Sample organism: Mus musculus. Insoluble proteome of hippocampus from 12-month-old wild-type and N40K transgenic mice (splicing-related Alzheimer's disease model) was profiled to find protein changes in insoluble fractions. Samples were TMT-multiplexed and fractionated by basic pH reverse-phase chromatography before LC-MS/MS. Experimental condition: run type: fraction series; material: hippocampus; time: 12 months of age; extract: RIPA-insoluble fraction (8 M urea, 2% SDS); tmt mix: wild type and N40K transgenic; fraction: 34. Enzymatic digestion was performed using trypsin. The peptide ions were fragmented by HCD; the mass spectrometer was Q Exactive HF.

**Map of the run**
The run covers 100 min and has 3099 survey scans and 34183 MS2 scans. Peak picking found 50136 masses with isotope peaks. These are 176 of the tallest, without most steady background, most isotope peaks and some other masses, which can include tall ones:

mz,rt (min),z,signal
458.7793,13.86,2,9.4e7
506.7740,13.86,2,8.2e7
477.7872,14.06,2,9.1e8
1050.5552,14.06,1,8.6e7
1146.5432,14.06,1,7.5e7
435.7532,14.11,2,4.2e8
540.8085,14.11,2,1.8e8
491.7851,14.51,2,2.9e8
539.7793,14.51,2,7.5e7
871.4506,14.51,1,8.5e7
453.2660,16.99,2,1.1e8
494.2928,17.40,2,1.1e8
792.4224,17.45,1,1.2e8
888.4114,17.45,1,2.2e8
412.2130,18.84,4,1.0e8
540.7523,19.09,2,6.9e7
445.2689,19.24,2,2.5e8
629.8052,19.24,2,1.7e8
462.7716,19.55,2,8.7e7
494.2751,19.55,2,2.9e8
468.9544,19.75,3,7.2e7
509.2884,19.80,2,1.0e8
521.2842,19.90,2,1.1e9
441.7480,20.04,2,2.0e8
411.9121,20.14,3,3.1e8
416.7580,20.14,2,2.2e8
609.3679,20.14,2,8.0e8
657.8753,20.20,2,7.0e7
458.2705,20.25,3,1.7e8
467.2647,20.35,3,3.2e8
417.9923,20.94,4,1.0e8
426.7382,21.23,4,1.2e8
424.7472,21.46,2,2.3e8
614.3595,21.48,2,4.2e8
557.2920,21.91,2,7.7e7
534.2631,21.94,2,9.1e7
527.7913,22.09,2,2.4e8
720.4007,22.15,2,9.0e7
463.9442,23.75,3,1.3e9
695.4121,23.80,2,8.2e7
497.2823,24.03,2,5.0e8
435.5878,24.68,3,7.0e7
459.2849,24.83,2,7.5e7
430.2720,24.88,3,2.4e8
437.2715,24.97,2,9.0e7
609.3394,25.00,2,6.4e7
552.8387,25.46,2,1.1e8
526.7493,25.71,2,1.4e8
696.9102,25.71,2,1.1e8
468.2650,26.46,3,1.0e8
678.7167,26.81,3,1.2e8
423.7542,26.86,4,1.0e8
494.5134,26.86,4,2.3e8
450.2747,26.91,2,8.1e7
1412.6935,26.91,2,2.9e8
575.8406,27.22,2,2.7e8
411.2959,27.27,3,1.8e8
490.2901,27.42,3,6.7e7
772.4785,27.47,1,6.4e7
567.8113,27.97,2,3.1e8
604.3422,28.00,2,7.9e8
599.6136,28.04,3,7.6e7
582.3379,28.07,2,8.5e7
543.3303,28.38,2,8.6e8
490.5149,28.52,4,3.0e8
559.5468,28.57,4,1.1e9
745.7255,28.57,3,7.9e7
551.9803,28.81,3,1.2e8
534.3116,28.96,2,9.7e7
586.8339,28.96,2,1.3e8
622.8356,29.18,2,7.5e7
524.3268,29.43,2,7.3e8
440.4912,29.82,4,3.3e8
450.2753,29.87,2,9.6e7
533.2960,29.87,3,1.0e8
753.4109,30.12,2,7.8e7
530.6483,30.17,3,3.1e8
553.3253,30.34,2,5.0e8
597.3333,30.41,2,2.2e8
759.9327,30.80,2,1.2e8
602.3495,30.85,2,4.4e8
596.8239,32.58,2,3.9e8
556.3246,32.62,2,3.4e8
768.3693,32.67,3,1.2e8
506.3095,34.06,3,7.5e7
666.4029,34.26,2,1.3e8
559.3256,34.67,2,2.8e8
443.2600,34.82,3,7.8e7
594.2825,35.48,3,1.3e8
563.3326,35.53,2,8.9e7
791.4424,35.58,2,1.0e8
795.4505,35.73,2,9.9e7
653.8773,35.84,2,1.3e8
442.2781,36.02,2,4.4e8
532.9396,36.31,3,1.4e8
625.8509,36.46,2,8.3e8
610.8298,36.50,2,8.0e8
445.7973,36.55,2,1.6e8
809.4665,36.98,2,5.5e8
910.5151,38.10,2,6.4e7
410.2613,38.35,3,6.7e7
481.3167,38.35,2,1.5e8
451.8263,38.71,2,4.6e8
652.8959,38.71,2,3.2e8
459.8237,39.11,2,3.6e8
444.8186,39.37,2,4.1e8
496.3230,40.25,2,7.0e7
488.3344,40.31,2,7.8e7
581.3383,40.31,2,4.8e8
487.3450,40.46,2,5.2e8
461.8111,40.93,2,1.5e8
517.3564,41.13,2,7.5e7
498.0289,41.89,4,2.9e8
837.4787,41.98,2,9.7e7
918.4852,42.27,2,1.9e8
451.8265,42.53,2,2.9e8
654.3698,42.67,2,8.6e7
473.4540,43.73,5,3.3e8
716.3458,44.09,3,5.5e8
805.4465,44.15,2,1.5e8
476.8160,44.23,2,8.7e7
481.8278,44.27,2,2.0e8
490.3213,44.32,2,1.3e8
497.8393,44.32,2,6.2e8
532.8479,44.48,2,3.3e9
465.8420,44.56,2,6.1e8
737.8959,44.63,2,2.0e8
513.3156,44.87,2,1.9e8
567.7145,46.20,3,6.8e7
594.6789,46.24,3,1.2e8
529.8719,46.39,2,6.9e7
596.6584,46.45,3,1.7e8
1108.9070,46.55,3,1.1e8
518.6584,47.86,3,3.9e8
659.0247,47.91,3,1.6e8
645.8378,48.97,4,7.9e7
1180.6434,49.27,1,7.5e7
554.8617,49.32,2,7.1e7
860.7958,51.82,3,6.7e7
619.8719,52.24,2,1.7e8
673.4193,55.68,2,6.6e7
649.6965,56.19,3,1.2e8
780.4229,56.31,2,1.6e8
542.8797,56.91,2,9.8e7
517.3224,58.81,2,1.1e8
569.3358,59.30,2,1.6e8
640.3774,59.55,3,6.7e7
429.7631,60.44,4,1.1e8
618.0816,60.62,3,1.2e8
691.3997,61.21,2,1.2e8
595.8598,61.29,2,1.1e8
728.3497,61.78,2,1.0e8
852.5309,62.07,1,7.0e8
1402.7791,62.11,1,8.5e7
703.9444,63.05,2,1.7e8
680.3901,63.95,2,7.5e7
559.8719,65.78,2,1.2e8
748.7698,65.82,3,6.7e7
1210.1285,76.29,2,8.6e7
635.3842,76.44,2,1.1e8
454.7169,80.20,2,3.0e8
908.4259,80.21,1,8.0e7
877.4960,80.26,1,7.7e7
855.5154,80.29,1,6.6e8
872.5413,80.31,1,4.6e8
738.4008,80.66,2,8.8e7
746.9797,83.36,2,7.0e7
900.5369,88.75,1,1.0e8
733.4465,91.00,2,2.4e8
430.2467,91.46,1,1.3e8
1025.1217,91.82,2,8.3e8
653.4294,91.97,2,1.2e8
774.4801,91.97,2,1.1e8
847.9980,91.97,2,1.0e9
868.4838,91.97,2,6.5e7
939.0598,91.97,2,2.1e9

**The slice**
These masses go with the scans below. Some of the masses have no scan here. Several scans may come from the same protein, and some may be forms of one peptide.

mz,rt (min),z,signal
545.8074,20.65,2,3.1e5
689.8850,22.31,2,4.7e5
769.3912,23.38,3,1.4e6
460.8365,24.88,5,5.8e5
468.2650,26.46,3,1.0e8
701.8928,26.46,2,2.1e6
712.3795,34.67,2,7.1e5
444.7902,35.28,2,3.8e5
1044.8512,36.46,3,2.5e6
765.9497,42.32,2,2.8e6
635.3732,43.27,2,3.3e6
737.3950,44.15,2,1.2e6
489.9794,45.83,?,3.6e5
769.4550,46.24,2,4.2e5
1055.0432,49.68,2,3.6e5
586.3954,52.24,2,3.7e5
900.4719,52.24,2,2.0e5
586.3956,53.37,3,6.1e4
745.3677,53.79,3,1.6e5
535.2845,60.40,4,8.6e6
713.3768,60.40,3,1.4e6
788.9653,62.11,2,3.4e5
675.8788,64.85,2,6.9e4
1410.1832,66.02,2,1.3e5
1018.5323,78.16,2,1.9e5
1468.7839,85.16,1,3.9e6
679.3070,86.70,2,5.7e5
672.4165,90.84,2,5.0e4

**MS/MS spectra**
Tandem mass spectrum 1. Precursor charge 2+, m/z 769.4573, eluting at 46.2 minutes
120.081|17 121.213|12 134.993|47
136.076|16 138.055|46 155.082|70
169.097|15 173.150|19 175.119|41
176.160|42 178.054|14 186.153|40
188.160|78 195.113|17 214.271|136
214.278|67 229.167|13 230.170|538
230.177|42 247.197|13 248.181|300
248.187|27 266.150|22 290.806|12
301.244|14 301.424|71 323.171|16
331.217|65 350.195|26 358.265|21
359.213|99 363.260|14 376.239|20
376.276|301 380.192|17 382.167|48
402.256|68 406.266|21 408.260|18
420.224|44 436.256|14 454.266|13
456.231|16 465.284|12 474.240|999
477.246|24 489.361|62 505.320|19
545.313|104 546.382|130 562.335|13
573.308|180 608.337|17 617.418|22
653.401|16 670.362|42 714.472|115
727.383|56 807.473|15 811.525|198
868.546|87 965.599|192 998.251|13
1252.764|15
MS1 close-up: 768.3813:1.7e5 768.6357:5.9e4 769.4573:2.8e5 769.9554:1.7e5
Assigned peaks:
376.28 y1 +K[TMT6plex]
489.36 y2 +I
546.38 y3 +G
617.42 y4 +A
714.47 y5 +P
811.53 y6 +P
406.27 y6^2
868.55 y7 +G
965.60 y8 +P
359.21 b1 +[TMT6plex]-E
474.24 b2 +D
573.31 b3 +V
670.36 b4 +P
727.38 b5 +G
358.27 y1-H2O
456.23 b2-H2O
331.22 a1
545.31 a3
155.08 int(PG)
169.10 int(PA)
195.11 int(PP)
266.15 int(PPA)
323.17 int(GPPA)
420.22 int(PGPPA)
436.26 int(PPAGI)
477.25 int(PGPPAG)
230.17 cleaved tag
Best match: [TMT6plex]-EDVPGPPAGIK[TMT6plex] (99%)

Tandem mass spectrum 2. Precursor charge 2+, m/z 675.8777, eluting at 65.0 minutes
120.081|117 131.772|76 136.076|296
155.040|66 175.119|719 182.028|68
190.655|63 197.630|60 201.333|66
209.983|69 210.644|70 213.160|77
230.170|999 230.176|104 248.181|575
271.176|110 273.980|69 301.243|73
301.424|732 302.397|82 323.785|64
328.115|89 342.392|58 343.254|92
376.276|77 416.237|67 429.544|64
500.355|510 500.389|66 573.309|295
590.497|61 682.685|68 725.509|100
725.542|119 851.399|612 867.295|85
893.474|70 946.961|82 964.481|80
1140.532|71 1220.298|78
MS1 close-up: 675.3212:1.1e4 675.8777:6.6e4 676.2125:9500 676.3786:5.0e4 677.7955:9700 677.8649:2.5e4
Assigned peaks:
175.12 y1 +R
500.36 y4 +IVI
893.47 y7 +DYD
343.25 b1 +[TMT6plex]-I
573.31 b3 +DD
851.40 b5 +YD
964.48 b6 +I
271.18 y2-NH3
136.08 Imm-Y
230.17 cleaved tag
Best match: [TMT6plex]-IDDYDIVIR (99%)

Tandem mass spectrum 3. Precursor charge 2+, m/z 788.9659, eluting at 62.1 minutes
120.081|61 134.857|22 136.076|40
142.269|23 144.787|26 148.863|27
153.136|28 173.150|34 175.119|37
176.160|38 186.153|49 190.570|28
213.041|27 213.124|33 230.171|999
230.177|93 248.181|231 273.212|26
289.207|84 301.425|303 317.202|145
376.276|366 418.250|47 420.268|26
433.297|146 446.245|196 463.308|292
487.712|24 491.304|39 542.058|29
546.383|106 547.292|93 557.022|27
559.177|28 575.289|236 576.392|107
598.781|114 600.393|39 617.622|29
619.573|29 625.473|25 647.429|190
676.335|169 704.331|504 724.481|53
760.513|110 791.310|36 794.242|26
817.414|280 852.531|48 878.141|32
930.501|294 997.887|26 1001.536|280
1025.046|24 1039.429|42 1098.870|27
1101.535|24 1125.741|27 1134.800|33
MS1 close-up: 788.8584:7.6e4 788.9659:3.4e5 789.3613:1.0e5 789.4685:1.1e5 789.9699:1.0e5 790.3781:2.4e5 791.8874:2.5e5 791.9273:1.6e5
Assigned peaks:
376.28 y1 +K[TMT6plex]
463.31 y2 +S
576.39 y3 +I
647.43 y4 +A
760.51 y5 +L
317.20 b1 +[TMT6plex]-S
446.25 b2 +E
575.29 b3 +E
704.33 b4 +E
817.41 b5 +I
930.50 b6 +L
1001.54 b7 +A
289.21 a1
418.25 a2
547.29 a3
676.34 a4
230.17 cleaved tag
Best match: [TMT6plex]-SEEEILAISK[TMT6plex] (99%)

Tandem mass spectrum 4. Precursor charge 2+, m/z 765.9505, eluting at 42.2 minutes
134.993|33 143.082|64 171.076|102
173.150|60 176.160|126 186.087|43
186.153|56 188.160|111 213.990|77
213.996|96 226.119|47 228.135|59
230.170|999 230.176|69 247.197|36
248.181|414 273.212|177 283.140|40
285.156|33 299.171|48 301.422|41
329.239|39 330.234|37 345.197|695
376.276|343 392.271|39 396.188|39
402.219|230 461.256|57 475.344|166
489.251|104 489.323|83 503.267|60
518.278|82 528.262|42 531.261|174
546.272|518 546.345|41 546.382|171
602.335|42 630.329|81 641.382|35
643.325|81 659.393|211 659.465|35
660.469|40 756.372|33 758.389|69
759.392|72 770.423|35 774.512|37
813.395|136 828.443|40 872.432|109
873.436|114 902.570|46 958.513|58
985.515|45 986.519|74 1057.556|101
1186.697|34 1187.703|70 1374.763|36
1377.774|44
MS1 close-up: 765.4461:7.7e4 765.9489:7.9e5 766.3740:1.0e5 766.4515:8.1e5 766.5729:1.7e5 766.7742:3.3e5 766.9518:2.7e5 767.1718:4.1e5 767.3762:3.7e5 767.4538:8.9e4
Assigned peaks:
376.28 y1 +K[TMT6plex]
475.34 y2 +V
546.38 y3 +A
659.47 y4 +L
1186.70 y9
345.20 b1 +[TMT6plex]-N[Deamidated]
402.22 b2 +G
531.26 b3 +E
630.33 b4 +V
758.39 b5 +Q
872.43 b6 +N
985.52 b7 +L
503.27 a3
602.34 a4
299.17 int(NLA)
230.17 cleaved tag
873.44 b6 13C
Best match: [TMT6plex]-N[Deamidated]GEVQNLAVK[TMT6plex] (99%)

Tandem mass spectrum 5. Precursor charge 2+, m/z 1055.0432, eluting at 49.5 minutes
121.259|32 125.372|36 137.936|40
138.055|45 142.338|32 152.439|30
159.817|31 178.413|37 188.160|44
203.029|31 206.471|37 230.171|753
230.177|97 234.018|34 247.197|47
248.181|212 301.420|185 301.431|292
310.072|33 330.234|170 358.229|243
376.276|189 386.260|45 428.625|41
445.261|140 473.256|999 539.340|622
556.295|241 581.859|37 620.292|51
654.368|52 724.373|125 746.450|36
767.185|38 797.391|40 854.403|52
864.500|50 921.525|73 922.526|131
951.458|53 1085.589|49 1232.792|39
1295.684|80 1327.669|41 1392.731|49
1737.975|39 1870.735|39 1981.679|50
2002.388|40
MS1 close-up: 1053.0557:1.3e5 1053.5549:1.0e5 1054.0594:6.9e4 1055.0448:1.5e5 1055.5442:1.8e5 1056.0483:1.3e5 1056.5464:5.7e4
Assigned peaks:
376.28 y1 +K[TMT6plex]
539.34 y2 +Y
654.37 y3 +D
864.50 y5 +PI
921.53 y6 +G
1295.68 y10
1392.73 y11 +P
358.23 b1 +[TMT6plex]-Q
473.26 b2 +D
620.29 b3 +M[Oxidation]
556.30 b3-CH4SO
330.23 a1
445.26 a2
230.17 cleaved tag
Best match: [TMT6plex]-QDM[Oxidation]PPPGGYGPIDYK[TMT6plex] (99%)

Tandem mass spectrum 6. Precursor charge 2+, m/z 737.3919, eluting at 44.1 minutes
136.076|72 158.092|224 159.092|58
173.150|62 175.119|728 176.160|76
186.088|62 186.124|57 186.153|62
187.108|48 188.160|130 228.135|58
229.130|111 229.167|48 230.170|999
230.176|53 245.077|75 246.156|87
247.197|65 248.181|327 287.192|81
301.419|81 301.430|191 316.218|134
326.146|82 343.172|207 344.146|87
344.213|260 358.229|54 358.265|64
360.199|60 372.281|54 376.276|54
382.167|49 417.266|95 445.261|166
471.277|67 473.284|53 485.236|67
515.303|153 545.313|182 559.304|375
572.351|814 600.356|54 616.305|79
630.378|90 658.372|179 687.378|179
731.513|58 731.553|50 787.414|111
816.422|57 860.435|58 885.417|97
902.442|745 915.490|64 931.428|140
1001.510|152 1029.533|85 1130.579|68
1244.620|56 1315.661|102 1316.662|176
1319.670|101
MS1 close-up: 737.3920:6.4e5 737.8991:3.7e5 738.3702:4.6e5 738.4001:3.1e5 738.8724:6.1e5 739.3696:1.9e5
Assigned peaks:
175.12 y1 +R
246.16 y2 +A
360.20 y3 +N
473.28 y4 +L
572.35 y5 +V
687.38 y6 +D
816.42 y7 +E
915.49 y8 +V
1029.53 y9 +N
1130.58 y10 +T
344.21 b1 +[TMT6plex]-N
445.26 b2 +T
559.30 b3 +N
658.37 b4 +V
787.41 b5 +E
902.44 b6 +D
1001.51 b7 +V
158.09 y1-NH3
229.13 y2-NH3
343.17 y3-NH3
885.42 b6-NH3
316.22 a1
417.27 a2
630.38 a4
186.09 int(NA)
228.14 int(LN)
245.08 int(ED)
344.15 int(VED)
230.17 cleaved tag
Best match: [TMT6plex]-NTNVEDVLNAR (90%)
Further peaks fit a co-eluting peptide: [TMT6plex]-SLDWENPTER [z=2] - b3 545.31, y5 616.31, b5 860.44, y7 931.43

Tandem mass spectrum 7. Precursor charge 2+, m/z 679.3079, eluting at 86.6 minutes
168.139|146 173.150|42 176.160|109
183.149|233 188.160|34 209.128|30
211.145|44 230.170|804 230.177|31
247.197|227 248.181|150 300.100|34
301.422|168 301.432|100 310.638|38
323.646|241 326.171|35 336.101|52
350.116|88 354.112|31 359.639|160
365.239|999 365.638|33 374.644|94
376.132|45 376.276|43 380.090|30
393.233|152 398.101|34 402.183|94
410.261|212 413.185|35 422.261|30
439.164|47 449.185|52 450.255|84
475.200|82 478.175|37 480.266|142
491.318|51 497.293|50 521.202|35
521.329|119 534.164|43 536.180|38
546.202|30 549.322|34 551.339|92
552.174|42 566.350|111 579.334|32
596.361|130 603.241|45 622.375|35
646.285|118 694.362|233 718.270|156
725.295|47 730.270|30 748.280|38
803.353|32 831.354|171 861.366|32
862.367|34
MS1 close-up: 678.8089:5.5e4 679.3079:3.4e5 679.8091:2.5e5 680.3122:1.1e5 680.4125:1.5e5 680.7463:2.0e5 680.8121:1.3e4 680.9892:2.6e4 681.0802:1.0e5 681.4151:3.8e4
Assigned peaks: nothing assigned
Best match: not identified

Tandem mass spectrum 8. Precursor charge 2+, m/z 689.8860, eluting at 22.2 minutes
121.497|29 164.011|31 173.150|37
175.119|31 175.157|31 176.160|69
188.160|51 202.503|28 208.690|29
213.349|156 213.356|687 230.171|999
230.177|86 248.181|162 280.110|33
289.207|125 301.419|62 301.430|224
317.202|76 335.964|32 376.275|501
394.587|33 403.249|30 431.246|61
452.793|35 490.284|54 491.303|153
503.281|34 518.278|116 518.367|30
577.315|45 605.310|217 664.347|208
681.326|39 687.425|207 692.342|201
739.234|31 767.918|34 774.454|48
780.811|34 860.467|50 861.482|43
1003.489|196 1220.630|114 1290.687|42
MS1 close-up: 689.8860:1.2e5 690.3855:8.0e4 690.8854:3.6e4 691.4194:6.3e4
Assigned peaks:
376.28 y1 +K[TMT6plex]
491.30 y2 +D
687.43 y4 +PV
774.45 y5 +S
861.48 y6 +S
317.20 b1 +[TMT6plex]-S
431.25 b2 +N
518.28 b3 +S
605.31 b4 +S
692.34 b5 +S
1003.49 b8 +PVD
289.21 a1
403.25 a2
490.28 a3
577.32 a4
664.35 a5
230.17 cleaved tag
Best match: [TMT6plex]-SNSSSPVDK[TMT6plex] (99%)

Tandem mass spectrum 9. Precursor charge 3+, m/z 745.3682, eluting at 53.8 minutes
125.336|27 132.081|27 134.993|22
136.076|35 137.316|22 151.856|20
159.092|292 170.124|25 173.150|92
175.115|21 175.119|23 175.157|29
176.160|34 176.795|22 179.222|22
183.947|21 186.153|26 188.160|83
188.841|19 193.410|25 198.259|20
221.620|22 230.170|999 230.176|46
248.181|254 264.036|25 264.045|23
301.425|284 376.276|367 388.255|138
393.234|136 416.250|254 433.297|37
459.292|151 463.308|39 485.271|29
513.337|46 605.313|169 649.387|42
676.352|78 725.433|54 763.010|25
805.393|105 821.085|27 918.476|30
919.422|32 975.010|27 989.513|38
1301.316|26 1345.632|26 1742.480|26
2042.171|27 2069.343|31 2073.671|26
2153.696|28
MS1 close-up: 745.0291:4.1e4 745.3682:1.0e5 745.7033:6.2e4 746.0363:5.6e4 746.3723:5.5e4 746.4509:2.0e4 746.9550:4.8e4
Assigned peaks:
376.28 y1 +K[TMT6plex]
513.34 y2 +H
393.23 b1 +[TMT6plex]-Y
605.31 b3 +PN[Deamidated]
676.35 b4 +A
805.39 b5 +E
918.48 b6 +L
989.51 b7 +A
136.08 Imm-Y
159.09 Imm-W
230.17 cleaved tag
Best match: [TMT6plex]-YPN[Deamidated]AELAWC[Carbamidomethyl]QEEHK[TMT6plex] (98%)

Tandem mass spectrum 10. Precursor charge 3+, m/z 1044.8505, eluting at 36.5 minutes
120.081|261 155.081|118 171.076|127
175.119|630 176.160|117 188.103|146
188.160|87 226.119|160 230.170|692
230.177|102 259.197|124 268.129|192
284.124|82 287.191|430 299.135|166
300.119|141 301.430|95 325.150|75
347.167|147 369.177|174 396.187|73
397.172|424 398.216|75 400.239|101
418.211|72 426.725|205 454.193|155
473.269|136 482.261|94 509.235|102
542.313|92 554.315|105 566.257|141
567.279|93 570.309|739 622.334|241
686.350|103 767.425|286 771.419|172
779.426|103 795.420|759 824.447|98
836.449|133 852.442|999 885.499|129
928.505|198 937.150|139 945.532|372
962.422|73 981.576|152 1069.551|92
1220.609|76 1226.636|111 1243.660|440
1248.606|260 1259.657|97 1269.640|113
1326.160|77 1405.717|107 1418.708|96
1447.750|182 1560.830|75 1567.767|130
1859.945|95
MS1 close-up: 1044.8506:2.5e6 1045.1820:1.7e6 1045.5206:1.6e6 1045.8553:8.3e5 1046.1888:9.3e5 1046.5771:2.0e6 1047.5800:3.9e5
Assigned peaks:
175.12 y1 +R
1248.61 y13
1326.16 b23-H2O^2
230.17 cleaved tag
Best match: [TMT6plex]-QYAENYTRPSSRNSASATTPLSGNSSR selected as M+1 (60%); or something unlisted (40%)

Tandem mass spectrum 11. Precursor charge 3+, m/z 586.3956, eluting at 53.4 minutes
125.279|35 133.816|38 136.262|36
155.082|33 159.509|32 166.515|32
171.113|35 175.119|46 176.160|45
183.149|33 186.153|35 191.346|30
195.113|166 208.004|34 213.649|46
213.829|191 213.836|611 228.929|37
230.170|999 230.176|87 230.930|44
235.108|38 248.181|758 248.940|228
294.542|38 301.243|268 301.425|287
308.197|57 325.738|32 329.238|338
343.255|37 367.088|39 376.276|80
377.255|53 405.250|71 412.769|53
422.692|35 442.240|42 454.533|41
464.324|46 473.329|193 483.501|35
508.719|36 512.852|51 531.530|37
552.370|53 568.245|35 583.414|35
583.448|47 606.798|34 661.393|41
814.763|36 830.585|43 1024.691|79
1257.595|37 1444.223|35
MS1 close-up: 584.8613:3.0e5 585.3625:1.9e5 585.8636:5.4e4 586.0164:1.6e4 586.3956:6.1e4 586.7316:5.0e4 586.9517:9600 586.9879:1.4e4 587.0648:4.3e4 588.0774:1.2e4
Assigned peaks:
376.28 y1 +K[TMT6plex]
473.33 y2 +P
830.59 y3 +K[TMT6plex]
464.32 y4^2 +P
1024.69 y5 +P
512.85 y5^2
329.24 b1 +[TMT6plex]-V
301.24 a1
230.17 cleaved tag
Best match: [TMT6plex]-VPPPLPPK[TMT6plex]PK[TMT6plex] (99%)

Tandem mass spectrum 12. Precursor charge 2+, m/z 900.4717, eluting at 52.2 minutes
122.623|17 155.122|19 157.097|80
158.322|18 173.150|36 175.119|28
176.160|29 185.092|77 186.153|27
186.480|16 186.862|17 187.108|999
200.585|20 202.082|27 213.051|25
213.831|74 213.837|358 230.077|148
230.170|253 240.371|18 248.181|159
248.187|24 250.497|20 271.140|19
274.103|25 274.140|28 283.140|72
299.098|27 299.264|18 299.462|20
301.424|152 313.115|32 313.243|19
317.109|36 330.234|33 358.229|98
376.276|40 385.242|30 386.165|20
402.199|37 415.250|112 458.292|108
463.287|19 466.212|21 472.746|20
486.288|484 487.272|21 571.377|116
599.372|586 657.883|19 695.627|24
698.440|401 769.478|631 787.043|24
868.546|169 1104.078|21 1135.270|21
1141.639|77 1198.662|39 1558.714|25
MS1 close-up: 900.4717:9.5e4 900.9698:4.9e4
Assigned peaks:
187.11 y2 +PA
274.14 y3 +S
358.23 b1 +[TMT6plex]-Q
415.25 b2 +G
486.29 b3 +A
599.37 b4 +I
698.44 b5 +V
769.48 b6 +A
868.55 b7 +V
1141.64 b10 +TGD
1198.66 b11 +G
330.23 a1
458.29 a3
571.38 a4
157.10 int(GV)
185.09 int(SP)
202.08 int(ND-CO)
230.08 int(ND)
271.14 int(GVN)
274.10 int(TGD)
299.10 int(NDS-H2O)
317.11 int(NDS)
386.17 int(DGVN)
230.17 cleaved tag
Best match: [TMT6plex]-QGAIVAVTGDGVNDSPA (99%)

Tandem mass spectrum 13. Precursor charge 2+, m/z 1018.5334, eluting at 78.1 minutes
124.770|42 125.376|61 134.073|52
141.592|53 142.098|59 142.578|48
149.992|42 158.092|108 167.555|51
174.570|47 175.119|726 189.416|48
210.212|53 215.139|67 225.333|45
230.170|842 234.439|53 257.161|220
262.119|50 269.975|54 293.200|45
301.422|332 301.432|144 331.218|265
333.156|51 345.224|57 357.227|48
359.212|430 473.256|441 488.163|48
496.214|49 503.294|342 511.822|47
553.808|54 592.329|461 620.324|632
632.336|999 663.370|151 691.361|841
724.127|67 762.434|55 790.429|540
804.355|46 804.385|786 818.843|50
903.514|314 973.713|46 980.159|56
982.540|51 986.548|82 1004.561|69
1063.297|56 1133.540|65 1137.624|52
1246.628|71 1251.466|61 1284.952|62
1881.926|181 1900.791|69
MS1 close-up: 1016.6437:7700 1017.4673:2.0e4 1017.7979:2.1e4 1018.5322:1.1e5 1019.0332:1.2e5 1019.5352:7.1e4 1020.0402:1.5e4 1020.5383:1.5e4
Assigned peaks:
175.12 y1 +R
345.22 y3 +AV
503.29 y5 +AS
632.34 y6 +E
804.39 y8 +GD
1133.54 y11 +TID
1246.63 y12 +L
359.21 b1 +[TMT6plex]-E
473.26 b2 +N
620.32 b3 +F
691.36 b4 +A
790.43 b5 +V
903.51 b6 +L
1004.56 b7 +T
158.09 y1-NH3
257.16 y2-NH3
986.55 b7-H2O
331.22 a1
592.33 a3
663.37 a4
762.43 a5
215.14 int(LT)
262.12 int(NF)
333.16 int(NFA)
230.17 cleaved tag
Best match: [TMT6plex]-ENFAVLTIDGDEASAVR (99%)

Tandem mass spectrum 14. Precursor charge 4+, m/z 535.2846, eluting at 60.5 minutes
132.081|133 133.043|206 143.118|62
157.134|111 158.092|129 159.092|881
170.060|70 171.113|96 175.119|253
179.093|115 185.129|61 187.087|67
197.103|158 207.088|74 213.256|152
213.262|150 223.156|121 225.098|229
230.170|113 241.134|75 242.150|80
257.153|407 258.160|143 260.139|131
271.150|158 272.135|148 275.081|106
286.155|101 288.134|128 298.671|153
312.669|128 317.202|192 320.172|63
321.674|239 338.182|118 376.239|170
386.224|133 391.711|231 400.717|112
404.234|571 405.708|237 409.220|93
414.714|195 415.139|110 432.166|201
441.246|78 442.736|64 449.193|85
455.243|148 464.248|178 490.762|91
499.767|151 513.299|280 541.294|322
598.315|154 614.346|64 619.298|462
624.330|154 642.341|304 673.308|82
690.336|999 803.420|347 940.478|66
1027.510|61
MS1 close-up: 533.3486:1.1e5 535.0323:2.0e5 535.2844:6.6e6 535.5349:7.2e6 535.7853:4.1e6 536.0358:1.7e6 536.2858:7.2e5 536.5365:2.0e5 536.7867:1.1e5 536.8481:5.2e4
Assigned peaks:
175.12 y1 +R
449.19 y3 +C[Carbamidomethyl]N
225.10 y3^2
619.30 y5 +GL
690.34 y6 +A
803.42 y7 +I
940.48 y8 +H
1027.51 y9 +S
317.20 b1 +[TMT6plex]-S
404.23 b2 +S
541.29 b3 +H
271.15 b3^2
642.34 b4 +T
321.67 b4^2
414.71 b5^2 +W
464.25 b6^2 +V
499.77 b7^2 +A
158.09 y1-NH3
272.14 y2-NH3
432.17 y3-NH3
673.31 y6-NH3
386.22 b2-H2O
624.33 b4-H2O
312.67 b4-H2O^2
405.71 b5-H2O^2
455.24 b6-H2O^2
490.76 b7-H2O^2
376.24 a2
513.30 a3
614.35 a4
143.12 int(VA-CO)
157.13 int(AL-CO)
171.11 int(VA)
185.13 int(AL)
242.15 int(IAG)
258.16 int(WV-CO)
260.14 int(TW-CO)
275.08 int(C[Carbamidomethyl]N)
286.16 int(WV)
288.13 int(TW)
320.17 int(LSH-H2O)
338.18 int(LSH)
409.22 int(ALSH)
133.04 Imm-C(cam)
159.09 Imm-W
230.17 cleaved tag
Best match: [TMT6plex]-SSHTWVALSHIAGLC[Carbamidomethyl]NR (99%)

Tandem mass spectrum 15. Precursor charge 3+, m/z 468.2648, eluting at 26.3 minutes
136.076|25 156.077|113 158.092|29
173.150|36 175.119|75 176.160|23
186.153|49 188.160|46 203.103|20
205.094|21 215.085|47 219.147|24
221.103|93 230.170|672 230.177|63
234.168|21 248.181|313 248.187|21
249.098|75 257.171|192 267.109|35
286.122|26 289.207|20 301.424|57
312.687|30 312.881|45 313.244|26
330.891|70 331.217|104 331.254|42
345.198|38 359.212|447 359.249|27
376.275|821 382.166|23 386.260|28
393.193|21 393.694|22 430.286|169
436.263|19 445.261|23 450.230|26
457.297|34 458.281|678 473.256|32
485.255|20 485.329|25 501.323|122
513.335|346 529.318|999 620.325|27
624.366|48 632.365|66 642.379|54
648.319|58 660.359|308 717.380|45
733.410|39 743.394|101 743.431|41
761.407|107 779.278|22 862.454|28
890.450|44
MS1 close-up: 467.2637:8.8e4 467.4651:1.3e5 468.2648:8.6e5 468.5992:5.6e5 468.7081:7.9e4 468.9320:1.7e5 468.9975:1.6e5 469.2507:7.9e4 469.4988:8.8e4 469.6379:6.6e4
Assigned peaks:
376.28 y1 +K[TMT6plex]
513.34 y2 +H
257.17 y2^2
642.38 y3 +E
743.43 y4 +T
473.26 y6^2 +AM
359.21 b1 +[TMT6plex]-E
458.28 b2 +V
529.32 b3 +A
660.36 b4 +M
761.41 b5 +T
890.45 b6 +E
359.25 y1-NH3
624.37 y3-H2O
312.69 y3-H2O^2
743.39 b5-H2O
331.22 a1
430.29 a2
501.32 a3
632.37 a4
733.41 a5
862.45 a6
249.10 int(EH-H2O)
267.11 int(EH)
230.17 cleaved tag
Best match: [TMT6plex]-EVAMTEHK[TMT6plex] (99%)

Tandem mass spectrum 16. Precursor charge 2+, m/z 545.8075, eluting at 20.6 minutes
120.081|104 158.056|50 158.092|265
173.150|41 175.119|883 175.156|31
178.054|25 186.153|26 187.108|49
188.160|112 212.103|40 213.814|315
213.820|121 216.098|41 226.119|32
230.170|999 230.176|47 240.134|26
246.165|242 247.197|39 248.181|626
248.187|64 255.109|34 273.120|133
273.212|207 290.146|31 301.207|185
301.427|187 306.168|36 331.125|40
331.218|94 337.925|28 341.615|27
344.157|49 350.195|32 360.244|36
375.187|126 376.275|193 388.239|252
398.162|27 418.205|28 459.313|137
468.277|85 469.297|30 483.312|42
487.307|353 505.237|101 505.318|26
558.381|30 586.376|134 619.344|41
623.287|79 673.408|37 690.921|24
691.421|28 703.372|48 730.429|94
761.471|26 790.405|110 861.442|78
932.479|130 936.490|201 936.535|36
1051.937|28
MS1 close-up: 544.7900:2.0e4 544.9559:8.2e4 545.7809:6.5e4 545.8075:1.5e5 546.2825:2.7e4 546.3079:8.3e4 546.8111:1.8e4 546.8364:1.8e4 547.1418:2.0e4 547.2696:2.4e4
Assigned peaks:
175.12 y1 +R
290.15 y2 +D
418.21 y4 +GA
505.24 y5 +S
703.37 y7 +VV
790.41 y8 +S
301.21 b1 +[TMT6plex]-A
388.24 b2 +S
487.31 b3 +V
586.38 b4 +V
673.41 b5 +S
730.43 b6 +G
158.09 y1-NH3
273.12 y2-NH3
344.16 y3-NH3
469.30 b3-H2O
273.21 a1
360.24 a2
459.31 a3
558.38 a4
216.10 int(SGA)
331.13 int(SGAD)
230.17 cleaved tag
Best match: [TMT6plex]-ASVVSGADR (99%)

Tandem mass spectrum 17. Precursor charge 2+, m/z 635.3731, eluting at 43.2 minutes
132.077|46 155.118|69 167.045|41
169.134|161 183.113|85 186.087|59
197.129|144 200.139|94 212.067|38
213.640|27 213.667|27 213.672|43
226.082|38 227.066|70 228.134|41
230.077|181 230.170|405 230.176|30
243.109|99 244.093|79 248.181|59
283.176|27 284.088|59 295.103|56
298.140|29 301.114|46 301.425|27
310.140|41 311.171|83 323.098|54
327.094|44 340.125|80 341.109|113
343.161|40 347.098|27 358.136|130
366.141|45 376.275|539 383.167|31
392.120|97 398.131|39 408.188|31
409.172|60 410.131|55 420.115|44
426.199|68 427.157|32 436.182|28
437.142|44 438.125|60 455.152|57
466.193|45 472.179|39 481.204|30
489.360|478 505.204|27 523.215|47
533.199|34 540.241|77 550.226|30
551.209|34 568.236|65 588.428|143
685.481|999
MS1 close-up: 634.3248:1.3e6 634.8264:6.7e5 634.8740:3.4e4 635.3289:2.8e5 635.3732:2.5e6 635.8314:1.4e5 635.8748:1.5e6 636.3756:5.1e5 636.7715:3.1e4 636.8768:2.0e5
Assigned peaks:
376.28 y1 +K[TMT6plex]
489.36 y2 +L
588.43 y3 +V
685.48 y4 +P
243.11 b3 +GGQ
358.14 b4 +D
472.18 b5 +N
226.08 b3-NH3
340.13 b4-H2O
341.11 b4-NH3
455.15 b5-NH3
568.24 b6-NH3
169.13 int(PV-CO)
186.09 int(GQ)
197.13 int(PV)
200.14 int(NI-CO)
228.13 int(NI)
230.08 int(DN)
244.09 int(QD)
301.11 int(GQD)
343.16 int(DNI)
230.17 cleaved tag
Best match: GGQDNIPVLK[TMT6plex] (99%)

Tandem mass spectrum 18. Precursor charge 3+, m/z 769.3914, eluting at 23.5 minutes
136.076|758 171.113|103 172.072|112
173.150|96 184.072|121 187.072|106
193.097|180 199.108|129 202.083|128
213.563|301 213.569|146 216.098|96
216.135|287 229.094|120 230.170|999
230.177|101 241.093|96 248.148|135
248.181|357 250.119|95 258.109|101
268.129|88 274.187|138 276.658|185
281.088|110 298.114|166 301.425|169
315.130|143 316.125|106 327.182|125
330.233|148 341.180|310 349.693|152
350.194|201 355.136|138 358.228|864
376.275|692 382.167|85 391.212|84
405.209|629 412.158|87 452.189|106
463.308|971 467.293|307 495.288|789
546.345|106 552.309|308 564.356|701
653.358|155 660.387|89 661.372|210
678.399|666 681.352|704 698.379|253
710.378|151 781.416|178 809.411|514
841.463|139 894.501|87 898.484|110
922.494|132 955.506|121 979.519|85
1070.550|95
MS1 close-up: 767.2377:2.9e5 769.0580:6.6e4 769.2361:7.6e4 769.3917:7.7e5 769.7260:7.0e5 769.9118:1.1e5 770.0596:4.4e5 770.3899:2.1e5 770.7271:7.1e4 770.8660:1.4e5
Assigned peaks:
376.28 y1 +K[TMT6plex]
463.31 y2 +S
564.36 y3 +T
678.40 y4 +N
841.46 y5 +Y
898.48 y6 +G
955.51 y7 +G
358.23 b1 +[TMT6plex]-Q
495.29 b2 +H
248.15 b2^2
552.31 b3 +G
276.66 b3^2
681.35 b4 +E
341.18 b4^2
809.41 b5 +Q
405.21 b5^2
922.49 b6 +L
979.52 b7 +G
546.35 y3-H2O
660.39 y4-H2O
661.37 y4-NH3
330.23 a1
467.29 a2
653.36 a4
781.42 a5
894.50 a6
171.11 int(LG)
172.07 int(GGG)
184.07 int(GGS-H2O)
187.07 int(GE)
202.08 int(GGS)
216.10 int(NT)
229.09 int(GGGG)
258.11 int(EQ)
315.13 int(GEQ)
452.19 int(HGEQ)
136.08 Imm-Y
230.17 cleaved tag
Best match: [TMT6plex]-QHGEQLGGGGSGGGGYNTSK[TMT6plex] (99%)

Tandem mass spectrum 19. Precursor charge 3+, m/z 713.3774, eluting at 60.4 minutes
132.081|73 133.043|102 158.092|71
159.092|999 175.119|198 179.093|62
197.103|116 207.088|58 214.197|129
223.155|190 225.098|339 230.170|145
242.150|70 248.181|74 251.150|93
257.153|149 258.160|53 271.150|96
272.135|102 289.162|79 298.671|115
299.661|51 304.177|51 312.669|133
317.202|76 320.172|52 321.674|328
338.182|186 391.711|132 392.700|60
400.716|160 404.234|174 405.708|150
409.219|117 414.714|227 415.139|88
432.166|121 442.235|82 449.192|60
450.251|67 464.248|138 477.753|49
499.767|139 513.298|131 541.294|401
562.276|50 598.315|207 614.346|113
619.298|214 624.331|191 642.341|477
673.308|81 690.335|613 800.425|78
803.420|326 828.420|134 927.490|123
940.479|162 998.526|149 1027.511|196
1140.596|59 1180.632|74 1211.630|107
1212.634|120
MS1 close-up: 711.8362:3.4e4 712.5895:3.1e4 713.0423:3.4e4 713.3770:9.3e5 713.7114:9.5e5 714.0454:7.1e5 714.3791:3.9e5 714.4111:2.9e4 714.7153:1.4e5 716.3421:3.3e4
The same neutral mass as scan 14, at another charge and at about the same time. Recurring here: scan 14's y1, y3, y3^2, y5, y6, y7, y8 and y9.
Assigned peaks:
175.12 y1 +R
289.16 y2 +N
449.19 y3 +C[Carbamidomethyl]
225.10 y3^2
562.28 y4 +L
619.30 y5 +G
690.34 y6 +A
803.42 y7 +I
940.48 y8 +H
1027.51 y9 +S
1140.60 y10 +L
1211.63 y11 +A
317.20 b1 +[TMT6plex]-S
404.23 b2 +S
541.29 b3 +H
271.15 b3^2
642.34 b4 +T
321.67 b4^2
828.42 b5 +W
414.71 b5^2
927.49 b6 +V
464.25 b6^2
998.53 b7 +A
499.77 b7^2
158.09 y1-NH3
272.14 y2-NH3
432.17 y3-NH3
673.31 y6-NH3
624.33 b4-H2O
312.67 b4-H2O^2
405.71 b5-H2O^2
1180.63 b9-H2O
513.30 a3
614.35 a4
800.43 a5
223.16 int(HI-CO)
242.15 int(IAG)
251.15 int(HI)
320.17 int(LSH-H2O)
338.18 int(LSH)
409.22 int(ALSH)
133.04 Imm-C(cam)
159.09 Imm-W
230.17 cleaved tag
1212.63 y11 13C
Best match: [TMT6plex]-SSHTWVALSHIAGLC[Carbamidomethyl]NR (99%)

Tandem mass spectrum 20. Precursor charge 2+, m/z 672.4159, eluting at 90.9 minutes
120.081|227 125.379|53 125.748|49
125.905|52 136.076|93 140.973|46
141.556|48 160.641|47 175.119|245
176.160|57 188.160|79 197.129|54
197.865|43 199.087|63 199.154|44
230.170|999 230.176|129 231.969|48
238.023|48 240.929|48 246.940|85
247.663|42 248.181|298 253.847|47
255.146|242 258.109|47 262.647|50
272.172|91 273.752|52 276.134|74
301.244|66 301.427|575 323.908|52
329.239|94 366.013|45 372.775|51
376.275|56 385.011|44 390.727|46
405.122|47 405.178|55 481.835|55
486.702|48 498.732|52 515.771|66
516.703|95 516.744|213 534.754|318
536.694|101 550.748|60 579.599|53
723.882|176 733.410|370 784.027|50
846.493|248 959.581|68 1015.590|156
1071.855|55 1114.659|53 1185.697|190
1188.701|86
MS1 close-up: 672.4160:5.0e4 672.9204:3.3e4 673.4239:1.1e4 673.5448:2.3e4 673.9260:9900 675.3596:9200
Assigned peaks:
175.12 y1 +R
272.17 y2 +P
1015.59 y8
329.24 b1 +[TMT6plex]-V
733.41 b4 +FQE
846.49 b5 +L
959.58 b6 +L
255.15 y2-NH3
301.24 a1
405.18 int(FQE)
120.08 Imm-F
230.17 cleaved tag
Best match: [TMT6plex]-VFQELLLPR (99%)

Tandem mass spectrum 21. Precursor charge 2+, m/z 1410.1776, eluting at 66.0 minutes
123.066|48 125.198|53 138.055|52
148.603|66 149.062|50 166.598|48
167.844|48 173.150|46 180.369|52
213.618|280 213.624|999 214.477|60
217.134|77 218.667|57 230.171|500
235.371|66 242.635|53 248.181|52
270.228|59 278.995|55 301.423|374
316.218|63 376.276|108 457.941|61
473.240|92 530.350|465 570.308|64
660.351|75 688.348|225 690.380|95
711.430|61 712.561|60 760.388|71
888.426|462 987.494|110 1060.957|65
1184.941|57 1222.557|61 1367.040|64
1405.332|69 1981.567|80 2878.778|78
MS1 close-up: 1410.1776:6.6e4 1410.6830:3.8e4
Assigned peaks:
376.28 y1 +K[TMT6plex]
530.35 y3 +PG
690.38 y4 +C[Carbamidomethyl]
688.35 b4
888.43 b6 +AE
987.49 b7 +V
760.39 y5-NH3
316.22 a1
660.35 a4
473.24 int(PFID)
230.17 cleaved tag
Best match: [TMT6plex]-NSQEAEVAC[Carbamidomethyl]PFIDSTYSC[Carbamidomethyl]PGK[TMT6plex] selected as M+1 (90%)

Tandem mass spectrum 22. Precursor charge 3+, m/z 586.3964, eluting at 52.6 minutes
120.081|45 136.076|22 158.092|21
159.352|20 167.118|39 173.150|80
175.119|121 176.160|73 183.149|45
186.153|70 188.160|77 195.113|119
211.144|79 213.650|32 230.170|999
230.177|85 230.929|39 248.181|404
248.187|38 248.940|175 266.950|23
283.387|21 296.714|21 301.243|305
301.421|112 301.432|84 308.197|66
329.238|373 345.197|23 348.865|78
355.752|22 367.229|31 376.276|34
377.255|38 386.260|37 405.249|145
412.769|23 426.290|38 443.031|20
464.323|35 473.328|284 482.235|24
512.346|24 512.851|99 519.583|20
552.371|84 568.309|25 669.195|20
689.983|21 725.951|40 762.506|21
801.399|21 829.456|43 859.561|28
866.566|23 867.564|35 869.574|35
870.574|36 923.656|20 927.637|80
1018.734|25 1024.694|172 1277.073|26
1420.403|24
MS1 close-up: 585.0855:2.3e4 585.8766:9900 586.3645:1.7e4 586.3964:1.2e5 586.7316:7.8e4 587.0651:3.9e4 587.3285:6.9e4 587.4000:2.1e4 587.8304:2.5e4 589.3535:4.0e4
The same precursor as scan 11. The peaks in common include scan 11's b1, y1, y2, y4^2, y5 and y5^2.
Assigned peaks:
376.28 y1 +K[TMT6plex]
473.33 y2 +P
927.64 y4 +PK[TMT6plex]
464.32 y4^2
1024.69 y5 +P
512.85 y5^2
329.24 b1 +[TMT6plex]-V
426.29 b2 +P
301.24 a1
308.20 int(PPL)
405.25 int(PPPL)
552.37 int(PPK[TMT6plex])
762.51 int(PLPPK[TMT6plex])
859.56 int(PPLPPK[TMT6plex])
230.17 cleaved tag
Best match: [TMT6plex]-VPPPLPPK[TMT6plex]PK[TMT6plex] (99%)

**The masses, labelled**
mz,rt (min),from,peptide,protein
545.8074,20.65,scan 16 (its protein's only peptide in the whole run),[TMT6plex]-ASVVSGADR,Sepsecs (rests on one peptide)
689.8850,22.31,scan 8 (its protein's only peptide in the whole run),[TMT6plex]-SNSSSPVDK[TMT6plex],Gpbp1 (rests on one peptide)
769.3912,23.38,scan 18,[TMT6plex]-QHGEQLGGGGSGGGGYNTSK[TMT6plex],Pum1
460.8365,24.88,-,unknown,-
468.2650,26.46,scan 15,[TMT6plex]-EVAMTEHK[TMT6plex],Atp1a3
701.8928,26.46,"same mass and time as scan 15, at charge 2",[TMT6plex]-EVAMTEHK[TMT6plex],Atp1a3
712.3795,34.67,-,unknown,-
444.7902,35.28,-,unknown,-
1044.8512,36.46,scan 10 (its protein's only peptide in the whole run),[TMT6plex]-QYAENYTRPSSRNSASATTPLSGNSSR selected as M+1 (uncertain),"Lrrfip2, if the peptide is right (rests on one peptide)"
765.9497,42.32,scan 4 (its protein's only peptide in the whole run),[TMT6plex]-N[Deamidated]GEVQNLAVK[TMT6plex],Cand1 (rests on one peptide)
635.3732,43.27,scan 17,GGQDNIPVLK[TMT6plex],Atp1a3
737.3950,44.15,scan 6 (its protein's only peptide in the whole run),[TMT6plex]-NTNVEDVLNAR,Ccdc43 (rests on one peptide)
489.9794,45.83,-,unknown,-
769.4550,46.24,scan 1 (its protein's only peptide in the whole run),[TMT6plex]-EDVPGPPAGIK[TMT6plex],Dscaml1 (rests on one peptide)
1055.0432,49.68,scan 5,[TMT6plex]-QDM[Oxidation]PPPGGYGPIDYK[TMT6plex],Ndufa13
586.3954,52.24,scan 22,[TMT6plex]-VPPPLPPK[TMT6plex]PK[TMT6plex],Map4k3
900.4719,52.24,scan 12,[TMT6plex]-QGAIVAVTGDGVNDSPA,Atp1a3 (or a close relative)
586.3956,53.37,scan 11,[TMT6plex]-VPPPLPPK[TMT6plex]PK[TMT6plex],Map4k3
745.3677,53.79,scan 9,[TMT6plex]-YPN[Deamidated]AELAWC[Carbamidomethyl]QEEHK[TMT6plex],Ogdh
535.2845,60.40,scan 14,[TMT6plex]-SSHTWVALSHIAGLC[Carbamidomethyl]NR,Atp1a3
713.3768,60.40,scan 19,[TMT6plex]-SSHTWVALSHIAGLC[Carbamidomethyl]NR,Atp1a3
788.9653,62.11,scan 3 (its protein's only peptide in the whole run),[TMT6plex]-SEEEILAISK[TMT6plex],Ces2g (rests on one peptide)
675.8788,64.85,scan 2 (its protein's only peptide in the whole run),[TMT6plex]-IDDYDIVIR,St3gal3 (rests on one peptide)
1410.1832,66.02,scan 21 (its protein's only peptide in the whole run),[TMT6plex]-NSQEAEVAC[Carbamidomethyl]PFIDSTYSC[Carbamidomethyl]PGK[TMT6plex] selected as M+1,Rbck1 (rests on one peptide)
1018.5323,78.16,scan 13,[TMT6plex]-ENFAVLTIDGDEASAVR,Cntnap2
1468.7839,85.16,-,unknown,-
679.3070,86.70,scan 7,unknown,-
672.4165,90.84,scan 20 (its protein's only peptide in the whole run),[TMT6plex]-VFQELLLPR,Atr (rests on one peptide)

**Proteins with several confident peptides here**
- Scans 12, 14, 15, 17 and 19: 4 peptides of Sodium/potassium-transporting ATPase subunit alpha-3 (Atp1a3, Q6PIC6). These scans cover residues 28-35, 404-420, 425-434 and 698-714 of its 1013 residues. 1 of the peptides could also come from a close relative.